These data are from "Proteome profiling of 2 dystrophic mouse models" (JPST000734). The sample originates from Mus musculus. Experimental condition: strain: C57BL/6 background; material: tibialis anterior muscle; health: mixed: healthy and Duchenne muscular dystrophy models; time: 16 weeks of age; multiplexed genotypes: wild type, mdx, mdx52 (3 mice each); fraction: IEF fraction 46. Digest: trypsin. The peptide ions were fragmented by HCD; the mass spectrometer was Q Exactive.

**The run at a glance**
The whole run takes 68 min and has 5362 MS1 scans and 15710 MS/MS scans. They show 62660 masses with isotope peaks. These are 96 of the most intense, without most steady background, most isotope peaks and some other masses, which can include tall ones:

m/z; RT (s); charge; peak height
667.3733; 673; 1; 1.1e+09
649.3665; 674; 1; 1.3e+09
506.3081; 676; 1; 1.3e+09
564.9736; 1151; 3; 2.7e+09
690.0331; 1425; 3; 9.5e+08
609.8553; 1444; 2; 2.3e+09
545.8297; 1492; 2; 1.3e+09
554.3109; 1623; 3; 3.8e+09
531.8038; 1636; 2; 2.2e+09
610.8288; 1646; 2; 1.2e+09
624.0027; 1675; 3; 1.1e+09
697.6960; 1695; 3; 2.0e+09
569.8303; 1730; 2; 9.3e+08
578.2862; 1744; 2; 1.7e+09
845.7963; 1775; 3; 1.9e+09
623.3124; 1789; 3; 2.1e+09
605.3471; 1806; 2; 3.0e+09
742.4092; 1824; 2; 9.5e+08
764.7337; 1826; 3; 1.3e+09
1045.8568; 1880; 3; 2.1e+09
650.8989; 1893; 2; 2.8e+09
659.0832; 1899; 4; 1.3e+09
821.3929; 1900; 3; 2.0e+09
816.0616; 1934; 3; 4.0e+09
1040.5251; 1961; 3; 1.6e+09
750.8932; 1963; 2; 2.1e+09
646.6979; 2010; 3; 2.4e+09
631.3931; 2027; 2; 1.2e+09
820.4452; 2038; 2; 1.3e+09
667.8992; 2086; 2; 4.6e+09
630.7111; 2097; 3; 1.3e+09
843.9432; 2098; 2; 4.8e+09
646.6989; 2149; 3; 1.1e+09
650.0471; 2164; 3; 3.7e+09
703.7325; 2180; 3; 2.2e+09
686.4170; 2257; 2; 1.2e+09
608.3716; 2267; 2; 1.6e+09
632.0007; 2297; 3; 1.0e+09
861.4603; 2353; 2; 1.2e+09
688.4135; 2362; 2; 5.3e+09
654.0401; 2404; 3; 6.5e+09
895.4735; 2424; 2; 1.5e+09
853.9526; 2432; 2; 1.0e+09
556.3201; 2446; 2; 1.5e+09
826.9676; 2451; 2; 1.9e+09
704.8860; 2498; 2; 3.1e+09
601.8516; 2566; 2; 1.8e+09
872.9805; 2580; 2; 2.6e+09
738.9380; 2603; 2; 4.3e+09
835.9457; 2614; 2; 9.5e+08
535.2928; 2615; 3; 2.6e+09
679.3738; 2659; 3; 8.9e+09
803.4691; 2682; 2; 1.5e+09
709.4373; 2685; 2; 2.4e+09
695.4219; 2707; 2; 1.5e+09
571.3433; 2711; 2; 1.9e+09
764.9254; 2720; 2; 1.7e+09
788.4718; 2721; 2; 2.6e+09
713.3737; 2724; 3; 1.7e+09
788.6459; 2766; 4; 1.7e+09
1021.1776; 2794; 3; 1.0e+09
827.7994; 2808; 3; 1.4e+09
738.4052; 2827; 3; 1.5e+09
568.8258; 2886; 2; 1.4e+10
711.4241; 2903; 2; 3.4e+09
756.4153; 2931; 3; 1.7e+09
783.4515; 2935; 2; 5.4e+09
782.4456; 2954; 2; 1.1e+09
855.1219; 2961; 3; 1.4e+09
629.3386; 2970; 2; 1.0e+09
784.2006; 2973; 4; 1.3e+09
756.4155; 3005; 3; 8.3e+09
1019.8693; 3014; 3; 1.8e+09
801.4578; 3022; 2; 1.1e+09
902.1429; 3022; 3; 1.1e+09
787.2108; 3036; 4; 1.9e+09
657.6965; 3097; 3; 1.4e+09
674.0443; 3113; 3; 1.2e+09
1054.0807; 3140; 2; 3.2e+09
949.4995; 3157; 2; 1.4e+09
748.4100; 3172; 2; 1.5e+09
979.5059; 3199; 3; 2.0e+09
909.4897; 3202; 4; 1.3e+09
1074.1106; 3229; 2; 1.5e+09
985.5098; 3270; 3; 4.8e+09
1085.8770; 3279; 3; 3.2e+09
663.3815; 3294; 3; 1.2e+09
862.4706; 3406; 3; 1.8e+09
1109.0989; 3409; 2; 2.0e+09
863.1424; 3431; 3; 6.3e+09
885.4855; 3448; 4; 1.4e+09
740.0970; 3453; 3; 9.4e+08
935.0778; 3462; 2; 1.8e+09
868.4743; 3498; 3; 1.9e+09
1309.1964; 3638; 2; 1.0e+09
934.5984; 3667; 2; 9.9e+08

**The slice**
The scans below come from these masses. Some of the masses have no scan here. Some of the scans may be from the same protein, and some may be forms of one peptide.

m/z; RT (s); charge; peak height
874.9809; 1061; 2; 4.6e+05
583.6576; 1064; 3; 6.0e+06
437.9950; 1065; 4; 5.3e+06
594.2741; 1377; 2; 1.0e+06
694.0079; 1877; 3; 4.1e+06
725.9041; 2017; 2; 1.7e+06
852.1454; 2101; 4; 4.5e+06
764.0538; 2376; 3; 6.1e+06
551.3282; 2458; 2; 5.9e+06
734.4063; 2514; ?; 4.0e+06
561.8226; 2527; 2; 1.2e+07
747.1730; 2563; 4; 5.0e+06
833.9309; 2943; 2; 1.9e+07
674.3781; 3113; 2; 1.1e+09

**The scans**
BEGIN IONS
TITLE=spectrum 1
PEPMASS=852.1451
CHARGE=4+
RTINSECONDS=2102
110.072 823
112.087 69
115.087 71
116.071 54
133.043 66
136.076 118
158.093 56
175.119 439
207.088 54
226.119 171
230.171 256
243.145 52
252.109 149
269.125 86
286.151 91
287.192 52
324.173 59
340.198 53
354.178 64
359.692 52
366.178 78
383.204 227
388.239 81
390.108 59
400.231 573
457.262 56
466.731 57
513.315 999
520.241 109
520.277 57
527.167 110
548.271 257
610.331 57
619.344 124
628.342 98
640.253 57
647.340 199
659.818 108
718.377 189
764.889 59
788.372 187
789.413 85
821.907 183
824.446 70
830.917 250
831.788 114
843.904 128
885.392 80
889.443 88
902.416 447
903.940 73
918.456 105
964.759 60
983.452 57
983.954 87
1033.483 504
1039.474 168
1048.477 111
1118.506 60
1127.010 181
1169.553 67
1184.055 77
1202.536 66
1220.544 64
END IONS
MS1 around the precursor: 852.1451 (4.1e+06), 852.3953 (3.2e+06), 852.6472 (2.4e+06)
Ranked matches: {"(+229.16)-GTC(+57.02)VAAEDQ(+0.98)RPINYC(+57.02)ETGLHNC(+57.02)DIPQR with an M+1 precursor": "75%", "(+229.16)-GTC(+57.02)VAAEDQRPIN(+0.98)YC(+57.02)ETGLHNC(+57.02)DIPQR with an M+1 precursor": "10%", "anything else": "15%"}
Peak labels, assuming the first:
175.119 y1
400.231 y3
513.315 y4
628.342 y5
788.372 y6
902.416 y7
1039.474 y8
520.241 y8^2+
287.192 b1
388.239 b2
548.271 b3
647.340 b4
718.377 b5
789.413 b6
918.456 b7
1033.483 b8
659.818 b10^2+
764.889 b12^2+
821.907 b13^2+
983.452 b15^2+
1127.010 b18^2+
964.759 b23^3+
158.093 y1-NH3
286.151 y2-NH3
383.204 y3-NH3
610.331 y5-H2O
885.392 y7-NH3
1118.506 b18-NH3^2+
520.277 a3
619.344 a4
226.119 PQ internal
252.109 HN internal
390.108 NC(+57.02)D internal
527.167 HNC(+57.02)D internal
110.072 imm. H
112.087 imm. R-NH3
133.043 imm. C(cam)
136.076 imm. Y
230.171 cleaved tag
983.954 b15^2+ 13C

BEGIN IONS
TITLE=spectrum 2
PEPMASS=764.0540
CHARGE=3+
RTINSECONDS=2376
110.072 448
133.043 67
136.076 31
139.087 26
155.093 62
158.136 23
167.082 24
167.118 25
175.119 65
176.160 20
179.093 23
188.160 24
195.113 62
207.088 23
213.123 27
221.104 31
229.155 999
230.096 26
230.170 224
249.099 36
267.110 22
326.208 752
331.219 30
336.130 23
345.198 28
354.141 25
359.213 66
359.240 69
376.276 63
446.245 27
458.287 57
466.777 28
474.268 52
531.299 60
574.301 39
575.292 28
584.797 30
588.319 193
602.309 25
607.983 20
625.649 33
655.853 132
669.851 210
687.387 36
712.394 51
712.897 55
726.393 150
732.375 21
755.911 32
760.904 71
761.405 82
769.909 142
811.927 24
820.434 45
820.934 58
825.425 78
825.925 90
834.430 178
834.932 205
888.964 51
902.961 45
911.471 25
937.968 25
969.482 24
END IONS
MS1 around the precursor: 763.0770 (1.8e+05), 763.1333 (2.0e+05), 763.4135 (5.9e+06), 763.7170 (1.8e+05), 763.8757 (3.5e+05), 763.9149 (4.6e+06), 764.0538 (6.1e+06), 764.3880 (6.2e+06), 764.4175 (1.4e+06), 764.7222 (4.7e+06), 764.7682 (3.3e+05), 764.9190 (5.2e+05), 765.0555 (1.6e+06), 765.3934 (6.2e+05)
Ranked matches: {"(+229.16)-ESEK(+229.16)ENYLSEHC(+57.02)PPL": "99%"}
Peak labels:
229.155 y2
326.208 y3
359.213 b1
446.245 b2
575.292 b3
466.777 b4^2+
531.299 b5^2+
588.319 b6^2+
669.851 b7^2+
726.393 b8^2+
769.909 b9^2+
834.430 b10^2+
902.961 b11^2+
760.904 b9-H2O^2+
825.425 b10-H2O^2+
331.219 a1
167.118 PP-CO internal
195.113 PP internal
249.099 EH-H2O internal
267.110 EH internal
336.130 SEH-H2O internal
354.141 SEH internal
110.072 imm. H
133.043 imm. C(cam)
136.076 imm. Y
230.170 cleaved tag
761.405 b9-H2O^2+ 13C
825.925 b10-H2O^2+ 13C
834.932 b10^2+ 13C

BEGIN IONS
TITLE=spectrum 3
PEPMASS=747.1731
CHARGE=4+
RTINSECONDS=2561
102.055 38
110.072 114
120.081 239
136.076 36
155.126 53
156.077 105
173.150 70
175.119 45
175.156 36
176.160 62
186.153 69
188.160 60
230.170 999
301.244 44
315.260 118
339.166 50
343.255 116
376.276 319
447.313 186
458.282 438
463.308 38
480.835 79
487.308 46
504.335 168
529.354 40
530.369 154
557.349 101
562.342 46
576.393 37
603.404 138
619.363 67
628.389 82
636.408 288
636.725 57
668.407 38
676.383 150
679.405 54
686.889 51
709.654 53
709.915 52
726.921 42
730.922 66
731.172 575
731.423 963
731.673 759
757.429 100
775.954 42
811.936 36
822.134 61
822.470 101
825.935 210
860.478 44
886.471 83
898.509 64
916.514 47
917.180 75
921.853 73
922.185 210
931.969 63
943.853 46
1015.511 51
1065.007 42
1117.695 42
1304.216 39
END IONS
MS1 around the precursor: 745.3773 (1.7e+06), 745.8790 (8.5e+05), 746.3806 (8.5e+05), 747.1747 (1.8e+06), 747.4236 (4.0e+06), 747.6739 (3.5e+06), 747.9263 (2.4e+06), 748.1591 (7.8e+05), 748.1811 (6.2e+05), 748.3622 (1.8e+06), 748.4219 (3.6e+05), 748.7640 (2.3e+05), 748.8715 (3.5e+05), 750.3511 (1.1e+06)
Ranked matches: {"(+229.16)-IDVAEEEK(+229.16)YDM(+15.99)EVK(+229.16)VQK(+229.16)": "99%"}
Peak labels:
376.276 y1
504.335 y2
603.404 y3
480.835 y4^2+
530.369 y5^2+
668.407 y7^2+
343.255 b1
458.282 b2
557.349 b3
628.389 b4
757.429 b5
886.471 b6
1015.511 b7
686.889 b8^2+
825.935 b10^2+
487.308 y2-NH3
636.408 y7-CH4SO^2+
315.260 a1
529.354 a3
731.172 p-CH4SO^4+
102.055 imm. E
136.076 imm. Y
230.170 cleaved tag
731.423 p-CH4SO^4+ 13C
731.673 p-CH4SO^4+ 13C2

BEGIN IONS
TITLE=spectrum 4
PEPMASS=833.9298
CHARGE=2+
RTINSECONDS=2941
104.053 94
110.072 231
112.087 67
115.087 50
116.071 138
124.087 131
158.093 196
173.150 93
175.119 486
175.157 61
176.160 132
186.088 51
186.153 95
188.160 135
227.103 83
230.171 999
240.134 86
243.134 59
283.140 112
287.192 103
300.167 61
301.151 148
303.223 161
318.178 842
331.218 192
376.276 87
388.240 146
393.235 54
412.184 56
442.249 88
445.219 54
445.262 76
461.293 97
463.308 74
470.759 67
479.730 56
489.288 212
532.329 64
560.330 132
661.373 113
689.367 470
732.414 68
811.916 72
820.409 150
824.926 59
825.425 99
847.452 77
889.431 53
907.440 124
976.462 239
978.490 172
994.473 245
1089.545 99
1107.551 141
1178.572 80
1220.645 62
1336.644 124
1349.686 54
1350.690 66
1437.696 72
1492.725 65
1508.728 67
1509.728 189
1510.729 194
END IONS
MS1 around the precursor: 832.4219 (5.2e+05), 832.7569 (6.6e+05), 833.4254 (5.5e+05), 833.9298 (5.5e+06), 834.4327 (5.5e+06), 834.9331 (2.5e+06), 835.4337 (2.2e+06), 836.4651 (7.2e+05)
Ranked matches: {"(+229.16)-TGTAEMSSILEE(+14.02)R": "90%"}
Peak labels:
175.119 y1
318.178 y2
847.452 y7
978.490 y8
1178.572 y10
1336.644 y12
331.218 b1
388.240 b2
489.288 b3
560.330 b4
689.367 b5
820.409 b6
907.440 b7
994.473 b8
1107.551 b9
1220.645 b10
1349.686 b11
158.093 y1-NH3
300.167 y2-H2O
301.151 y2-NH3
889.431 b7-H2O
976.462 b8-H2O
1089.545 b9-H2O
303.223 a1
461.293 a3
532.329 a4
661.373 a5
824.926 p-H2O^2+
825.425 p-NH3^2+
243.134 LE internal
104.053 imm. M
112.087 imm. R-NH3
230.171 cleaved tag
1350.690 b11 13C

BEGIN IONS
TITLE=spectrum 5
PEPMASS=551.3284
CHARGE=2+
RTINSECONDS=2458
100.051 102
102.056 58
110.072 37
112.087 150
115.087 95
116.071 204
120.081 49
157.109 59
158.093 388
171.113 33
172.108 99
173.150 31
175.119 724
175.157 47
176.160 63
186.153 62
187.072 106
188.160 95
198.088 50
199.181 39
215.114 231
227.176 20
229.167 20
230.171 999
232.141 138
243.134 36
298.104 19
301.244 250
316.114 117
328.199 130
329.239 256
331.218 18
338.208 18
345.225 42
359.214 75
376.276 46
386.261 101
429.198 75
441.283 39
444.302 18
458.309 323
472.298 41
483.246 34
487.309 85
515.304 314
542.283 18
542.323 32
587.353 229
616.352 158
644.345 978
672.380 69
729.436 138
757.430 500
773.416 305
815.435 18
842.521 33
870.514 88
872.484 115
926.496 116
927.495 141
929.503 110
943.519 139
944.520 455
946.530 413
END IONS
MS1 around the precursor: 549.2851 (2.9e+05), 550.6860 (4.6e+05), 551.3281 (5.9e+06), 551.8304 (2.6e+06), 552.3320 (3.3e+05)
Ranked matches: {"(+229.16)-VGEELLGR": "99%"}
Peak labels:
175.119 y1
232.141 y2
345.225 y3
458.309 y4
587.353 y5
773.416 y7
329.239 b1
386.261 b2
515.304 b3
644.345 b4
757.430 b5
870.514 b6
157.109 y1-H2O
158.093 y1-NH3
215.114 y2-NH3
328.199 y3-NH3
441.283 y4-NH3
301.244 a1
487.309 a3
616.352 a4
729.436 a5
842.521 a6
542.323 p-H2O^2+
171.113 LG internal
187.072 GE internal
199.181 LL-CO internal
227.176 LL internal
243.134 EL internal
298.104 GEE-H2O internal
316.114 GEE internal
429.198 GEEL internal
102.056 imm. E
112.087 imm. R-NH3
230.171 cleaved tag

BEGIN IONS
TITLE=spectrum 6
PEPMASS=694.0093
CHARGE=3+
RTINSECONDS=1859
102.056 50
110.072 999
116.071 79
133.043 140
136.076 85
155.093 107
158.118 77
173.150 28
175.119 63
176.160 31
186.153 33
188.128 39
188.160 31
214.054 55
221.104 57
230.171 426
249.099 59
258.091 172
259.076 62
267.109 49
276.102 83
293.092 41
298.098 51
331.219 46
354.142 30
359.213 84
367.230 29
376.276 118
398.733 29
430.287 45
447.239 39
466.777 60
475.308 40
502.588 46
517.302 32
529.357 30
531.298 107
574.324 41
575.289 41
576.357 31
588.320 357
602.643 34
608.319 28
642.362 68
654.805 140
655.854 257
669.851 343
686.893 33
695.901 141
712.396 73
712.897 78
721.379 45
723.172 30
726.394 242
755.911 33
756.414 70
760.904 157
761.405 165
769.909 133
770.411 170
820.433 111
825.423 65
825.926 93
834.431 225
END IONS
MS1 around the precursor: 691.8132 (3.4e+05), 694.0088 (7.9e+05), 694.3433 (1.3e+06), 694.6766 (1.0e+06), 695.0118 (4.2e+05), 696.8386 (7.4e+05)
Relative to scan 2, the neutral mass is about 210.13 Da lighter. The peaks in common include that scan's b3, b4^2+, b5^2+, b6^2+, b7^2+, b8^2+, b9^2+ and b10^2+. Shifted by that mass: scan 2's y3 to 116.071 (y1 here).
Ranked matches: {"(+229.16)-ESEK(+229.16)ENYLSEHC(+57.02)P": "99%"}
Peak labels:
116.071 y1
276.102 y2
359.213 b1
575.289 b3
466.777 b4^2+
531.298 b5^2+
588.320 b6^2+
669.851 b7^2+
726.394 b8^2+
769.909 b9^2+
834.431 b10^2+
258.091 y2-H2O
760.904 b9-H2O^2+
825.423 b10-H2O^2+
825.926 b10-NH3^2+
331.219 a1
249.099 EH-H2O internal
267.109 EH internal
298.098 HC(+57.02) internal
354.142 SEH internal
102.056 imm. E
110.072 imm. H
133.043 imm. C(cam)
136.076 imm. Y
230.171 cleaved tag
761.405 b9-H2O^2+ 13C
770.411 b9^2+ 13C

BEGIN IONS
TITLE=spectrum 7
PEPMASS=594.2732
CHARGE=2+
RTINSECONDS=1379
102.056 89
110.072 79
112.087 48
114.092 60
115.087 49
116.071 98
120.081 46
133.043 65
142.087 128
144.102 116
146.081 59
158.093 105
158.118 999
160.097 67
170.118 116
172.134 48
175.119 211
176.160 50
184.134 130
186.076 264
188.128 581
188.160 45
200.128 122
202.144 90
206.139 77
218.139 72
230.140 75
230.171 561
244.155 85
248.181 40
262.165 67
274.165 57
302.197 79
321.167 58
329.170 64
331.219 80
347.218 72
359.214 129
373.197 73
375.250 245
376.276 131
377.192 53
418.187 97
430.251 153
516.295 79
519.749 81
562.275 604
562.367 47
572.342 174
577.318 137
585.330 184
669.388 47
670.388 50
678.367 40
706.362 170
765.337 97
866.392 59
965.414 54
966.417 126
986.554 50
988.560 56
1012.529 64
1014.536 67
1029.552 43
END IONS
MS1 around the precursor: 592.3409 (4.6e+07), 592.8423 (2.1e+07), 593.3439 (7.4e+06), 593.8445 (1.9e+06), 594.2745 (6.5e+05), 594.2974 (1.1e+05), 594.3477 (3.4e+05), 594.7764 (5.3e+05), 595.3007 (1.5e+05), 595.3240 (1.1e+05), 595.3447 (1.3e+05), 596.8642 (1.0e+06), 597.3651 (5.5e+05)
Ranked matches: {"(+229.16)-EAFEC(+57.02)M(+15.99)R": "85%", "anything else": "15%"}
Peak labels:
175.119 y1
359.214 b1
430.251 b2
577.318 b3
706.362 b4
866.392 b5
158.093 y1-NH3
418.187 y3-CH4SO
765.337 y6-CH4SO
331.219 a1
678.367 a4
562.275 p-CH4SO^2+
102.056 imm. E
112.087 imm. R-NH3
120.081 imm. F
133.043 imm. C(cam)
230.171 cleaved tag

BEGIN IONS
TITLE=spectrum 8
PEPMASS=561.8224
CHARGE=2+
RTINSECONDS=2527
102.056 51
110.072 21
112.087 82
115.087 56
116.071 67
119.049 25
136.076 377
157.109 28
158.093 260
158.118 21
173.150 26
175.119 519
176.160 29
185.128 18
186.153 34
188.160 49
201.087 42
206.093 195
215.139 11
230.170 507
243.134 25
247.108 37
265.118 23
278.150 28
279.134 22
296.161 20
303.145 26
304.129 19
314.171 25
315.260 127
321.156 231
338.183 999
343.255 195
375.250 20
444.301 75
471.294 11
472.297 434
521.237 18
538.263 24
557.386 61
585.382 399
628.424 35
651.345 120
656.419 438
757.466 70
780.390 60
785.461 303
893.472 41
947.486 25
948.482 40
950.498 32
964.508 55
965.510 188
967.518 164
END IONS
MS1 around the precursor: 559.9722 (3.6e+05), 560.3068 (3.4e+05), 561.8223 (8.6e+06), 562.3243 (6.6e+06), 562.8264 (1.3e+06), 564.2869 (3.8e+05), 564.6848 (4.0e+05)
Ranked matches: {"(+229.16)-LELAQ(+0.98)YR": "99%"}
Peak labels:
175.119 y1
338.183 y2
538.263 y4
651.345 y5
780.390 y6
343.255 b1
472.297 b2
585.382 b3
656.419 b4
785.461 b5
157.109 y1-H2O
158.093 y1-NH3
321.156 y2-NH3
521.237 y4-NH3
315.260 a1
444.301 a2
557.386 a3
628.424 a4
757.466 a5
185.128 LA internal
201.087 AQ(+0.98) internal
215.139 EL-CO internal
243.134 EL internal
296.161 ELA-H2O internal
314.171 ELA internal
102.056 imm. E
112.087 imm. R-NH3
136.076 imm. Y
230.170 cleaved tag

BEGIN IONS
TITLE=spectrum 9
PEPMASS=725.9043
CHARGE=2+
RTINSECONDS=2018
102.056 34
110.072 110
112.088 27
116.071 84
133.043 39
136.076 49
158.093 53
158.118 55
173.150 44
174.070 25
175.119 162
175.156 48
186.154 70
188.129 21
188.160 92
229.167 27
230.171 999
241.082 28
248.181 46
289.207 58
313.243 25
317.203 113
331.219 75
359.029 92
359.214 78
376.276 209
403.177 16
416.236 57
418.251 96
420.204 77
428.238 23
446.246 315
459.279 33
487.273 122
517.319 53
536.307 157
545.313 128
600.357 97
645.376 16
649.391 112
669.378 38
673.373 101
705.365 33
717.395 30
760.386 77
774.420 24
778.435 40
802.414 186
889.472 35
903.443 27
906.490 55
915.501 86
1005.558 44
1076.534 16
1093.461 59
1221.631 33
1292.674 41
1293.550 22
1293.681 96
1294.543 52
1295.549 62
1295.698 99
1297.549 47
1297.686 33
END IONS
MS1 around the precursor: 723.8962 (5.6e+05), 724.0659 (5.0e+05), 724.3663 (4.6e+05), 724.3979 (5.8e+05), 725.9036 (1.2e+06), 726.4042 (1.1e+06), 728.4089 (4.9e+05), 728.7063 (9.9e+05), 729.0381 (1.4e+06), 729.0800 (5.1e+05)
Ranked matches: {"(+229.16)-SEVQELC(+57.02)K(+229.16)": "99%"}
Peak labels:
376.276 y1
536.307 y2
649.391 y3
778.435 y4
906.490 y5
1005.558 y6
317.203 b1
446.246 b2
545.313 b3
673.373 b4
802.414 b5
915.501 b6
889.472 y5-NH3
428.238 b2-H2O
289.207 a1
418.251 a2
517.319 a3
645.376 a4
774.420 a5
717.395 p-NH3^2+
102.056 imm. E
133.043 imm. C(cam)
230.171 cleaved tag

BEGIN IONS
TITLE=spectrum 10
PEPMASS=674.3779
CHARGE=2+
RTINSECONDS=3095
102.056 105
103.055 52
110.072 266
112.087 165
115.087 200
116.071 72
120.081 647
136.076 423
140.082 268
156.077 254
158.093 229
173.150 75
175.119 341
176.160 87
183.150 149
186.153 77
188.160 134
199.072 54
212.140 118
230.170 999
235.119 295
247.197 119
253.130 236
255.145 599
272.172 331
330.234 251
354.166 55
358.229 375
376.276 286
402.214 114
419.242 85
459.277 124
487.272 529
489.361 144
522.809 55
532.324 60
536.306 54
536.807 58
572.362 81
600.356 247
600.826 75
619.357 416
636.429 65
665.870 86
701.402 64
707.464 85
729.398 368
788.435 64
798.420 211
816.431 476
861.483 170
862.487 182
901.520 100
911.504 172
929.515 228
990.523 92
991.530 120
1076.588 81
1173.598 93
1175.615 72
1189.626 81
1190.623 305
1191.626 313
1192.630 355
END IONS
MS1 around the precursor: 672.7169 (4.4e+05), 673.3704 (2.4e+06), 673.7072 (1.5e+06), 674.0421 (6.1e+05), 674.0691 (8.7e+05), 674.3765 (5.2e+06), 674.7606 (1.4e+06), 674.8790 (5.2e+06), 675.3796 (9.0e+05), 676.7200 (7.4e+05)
Ranked matches: {"(+229.16)-QELESLFPR": "99%"}
Peak labels:
175.119 y1
272.172 y2
419.242 y3
532.324 y4
619.357 y5
861.483 y7
990.523 y8
358.229 b1
487.272 b2
600.356 b3
729.398 b4
816.431 b5
929.515 b6
1076.588 b7
158.093 y1-NH3
255.145 y2-NH3
402.214 y3-NH3
798.420 b5-H2O
911.504 b6-H2O
330.234 a1
459.277 a2
572.362 a3
701.402 a4
788.435 a5
901.520 a6
665.870 p-NH3^2+
102.056 imm. E
112.087 imm. R-NH3
120.081 imm. F
230.170 cleaved tag
862.487 y7 13C

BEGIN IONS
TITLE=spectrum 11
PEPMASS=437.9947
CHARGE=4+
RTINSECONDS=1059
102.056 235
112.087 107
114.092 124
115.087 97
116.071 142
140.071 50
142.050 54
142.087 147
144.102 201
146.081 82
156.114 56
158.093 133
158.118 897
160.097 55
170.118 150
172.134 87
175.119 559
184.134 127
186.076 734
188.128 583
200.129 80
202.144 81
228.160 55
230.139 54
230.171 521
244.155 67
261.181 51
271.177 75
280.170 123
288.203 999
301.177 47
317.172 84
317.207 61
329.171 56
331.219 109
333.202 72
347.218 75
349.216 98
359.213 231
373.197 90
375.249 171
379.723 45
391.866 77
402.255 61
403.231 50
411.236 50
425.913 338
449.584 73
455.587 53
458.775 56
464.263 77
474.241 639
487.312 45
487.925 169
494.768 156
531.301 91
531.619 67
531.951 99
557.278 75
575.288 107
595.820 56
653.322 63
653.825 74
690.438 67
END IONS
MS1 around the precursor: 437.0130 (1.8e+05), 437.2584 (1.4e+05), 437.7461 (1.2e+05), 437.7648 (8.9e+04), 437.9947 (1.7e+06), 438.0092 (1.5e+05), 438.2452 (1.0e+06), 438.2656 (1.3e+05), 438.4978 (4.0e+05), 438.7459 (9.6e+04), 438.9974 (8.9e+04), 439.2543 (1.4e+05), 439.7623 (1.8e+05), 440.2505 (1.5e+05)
Ranked matches: {"(+229.16)-EDTEK(+229.16)ERDLR": "99%"}
Peak labels:
175.119 y1
288.203 y2
403.231 y3
280.170 y4^2+
349.216 y6^3+
425.913 y8^3+
359.213 b1
474.241 b2
575.288 b3
531.301 b5^2+
595.820 b6^2+
449.584 b7^3+
487.925 b8^3+
158.093 y1-NH3
271.177 y2-NH3
557.278 b3-H2O
331.219 a1
102.056 imm. E
112.087 imm. R-NH3
230.171 cleaved tag

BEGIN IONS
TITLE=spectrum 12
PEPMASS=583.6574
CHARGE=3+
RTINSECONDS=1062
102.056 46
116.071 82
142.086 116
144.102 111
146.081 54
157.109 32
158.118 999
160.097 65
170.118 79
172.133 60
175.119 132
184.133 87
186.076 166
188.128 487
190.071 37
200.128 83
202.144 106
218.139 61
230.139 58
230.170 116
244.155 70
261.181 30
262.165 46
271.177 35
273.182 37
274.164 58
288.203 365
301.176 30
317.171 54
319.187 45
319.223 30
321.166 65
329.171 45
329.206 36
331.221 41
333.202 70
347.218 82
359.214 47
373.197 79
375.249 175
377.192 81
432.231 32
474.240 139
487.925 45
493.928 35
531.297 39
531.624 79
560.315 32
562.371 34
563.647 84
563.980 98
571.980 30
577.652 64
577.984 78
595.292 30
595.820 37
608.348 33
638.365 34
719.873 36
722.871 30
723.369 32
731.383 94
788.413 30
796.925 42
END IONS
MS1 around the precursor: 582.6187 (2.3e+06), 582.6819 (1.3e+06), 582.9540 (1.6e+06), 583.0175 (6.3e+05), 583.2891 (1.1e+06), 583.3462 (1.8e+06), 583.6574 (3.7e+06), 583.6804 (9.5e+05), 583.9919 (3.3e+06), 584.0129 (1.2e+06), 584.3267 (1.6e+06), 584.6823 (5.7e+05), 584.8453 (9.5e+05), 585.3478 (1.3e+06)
The same neutral mass as scan 11, in a different charge state and at about the same time. Recurring here: that scan's b1, b2, b5^2+, b6^2+, y1 and y2.
Ranked matches: {"(+229.16)-EDTEK(+229.16)ERDLR": "99%"}
Peak labels:
175.119 y1
288.203 y2
638.365 y8^2+
359.214 b1
474.240 b2
531.297 b5^2+
595.820 b6^2+
731.383 b8^2+
157.109 y1-H2O
271.177 y2-NH3
722.871 b8-NH3^2+
331.221 a1
577.652 p-H2O^3+
577.984 p-NH3^3+
102.056 imm. E
230.170 cleaved tag
723.369 b8-NH3^2+ 13C

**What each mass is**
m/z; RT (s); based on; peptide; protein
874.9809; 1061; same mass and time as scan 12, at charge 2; (+229.16)-EDTEK(+229.16)ERDLR; Tnni2
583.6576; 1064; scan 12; (+229.16)-EDTEK(+229.16)ERDLR; Tnni2
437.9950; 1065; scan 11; (+229.16)-EDTEK(+229.16)ERDLR; Tnni2
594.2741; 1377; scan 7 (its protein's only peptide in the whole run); (+229.16)-EAFEC(+57.02)M(+15.99)R; Elp1 (rests on one peptide)
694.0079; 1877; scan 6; (+229.16)-ESEK(+229.16)ENYLSEHC(+57.02)P; Tnni2
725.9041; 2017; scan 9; (+229.16)-SEVQELC(+57.02)K(+229.16); Tnni2
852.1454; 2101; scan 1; (+229.16)-GTC(+57.02)VAAEDQ(+0.98)RPINYC(+57.02)ETGLHNC(+57.02)DIPQR with an M+1 precursor (uncertain); Nid1
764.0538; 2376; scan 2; (+229.16)-ESEK(+229.16)ENYLSEHC(+57.02)PPL; Tnni2
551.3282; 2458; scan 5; (+229.16)-VGEELLGR; Atp5f1a
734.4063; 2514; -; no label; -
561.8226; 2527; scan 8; (+229.16)-LELAQ(+0.98)YR; Atp5f1a
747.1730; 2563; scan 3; (+229.16)-IDVAEEEK(+229.16)YDM(+15.99)EVK(+229.16)VQK(+229.16); Tnni2
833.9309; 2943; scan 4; (+229.16)-TGTAEMSSILEE(+14.02)R; Atp5f1a
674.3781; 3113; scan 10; (+229.16)-QELESLFPR; Tbcd

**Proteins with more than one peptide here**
- Scans 2, 3, 6, 9, 11 and 12: 5 peptides of Troponin I, fast skeletal muscle (Tnni2, P13412). These scans cover residues 38-52, 59-66, 72-88 and 147-156 of its 182 residues.
- Scans 4, 5 and 8: 3 peptides of ATP synthase F(1) complex subunit alpha, mitochondrial (Atp5f1a, Q03265). These scans cover residues 46-58, 142-149 and 435-441 of its 553 residues.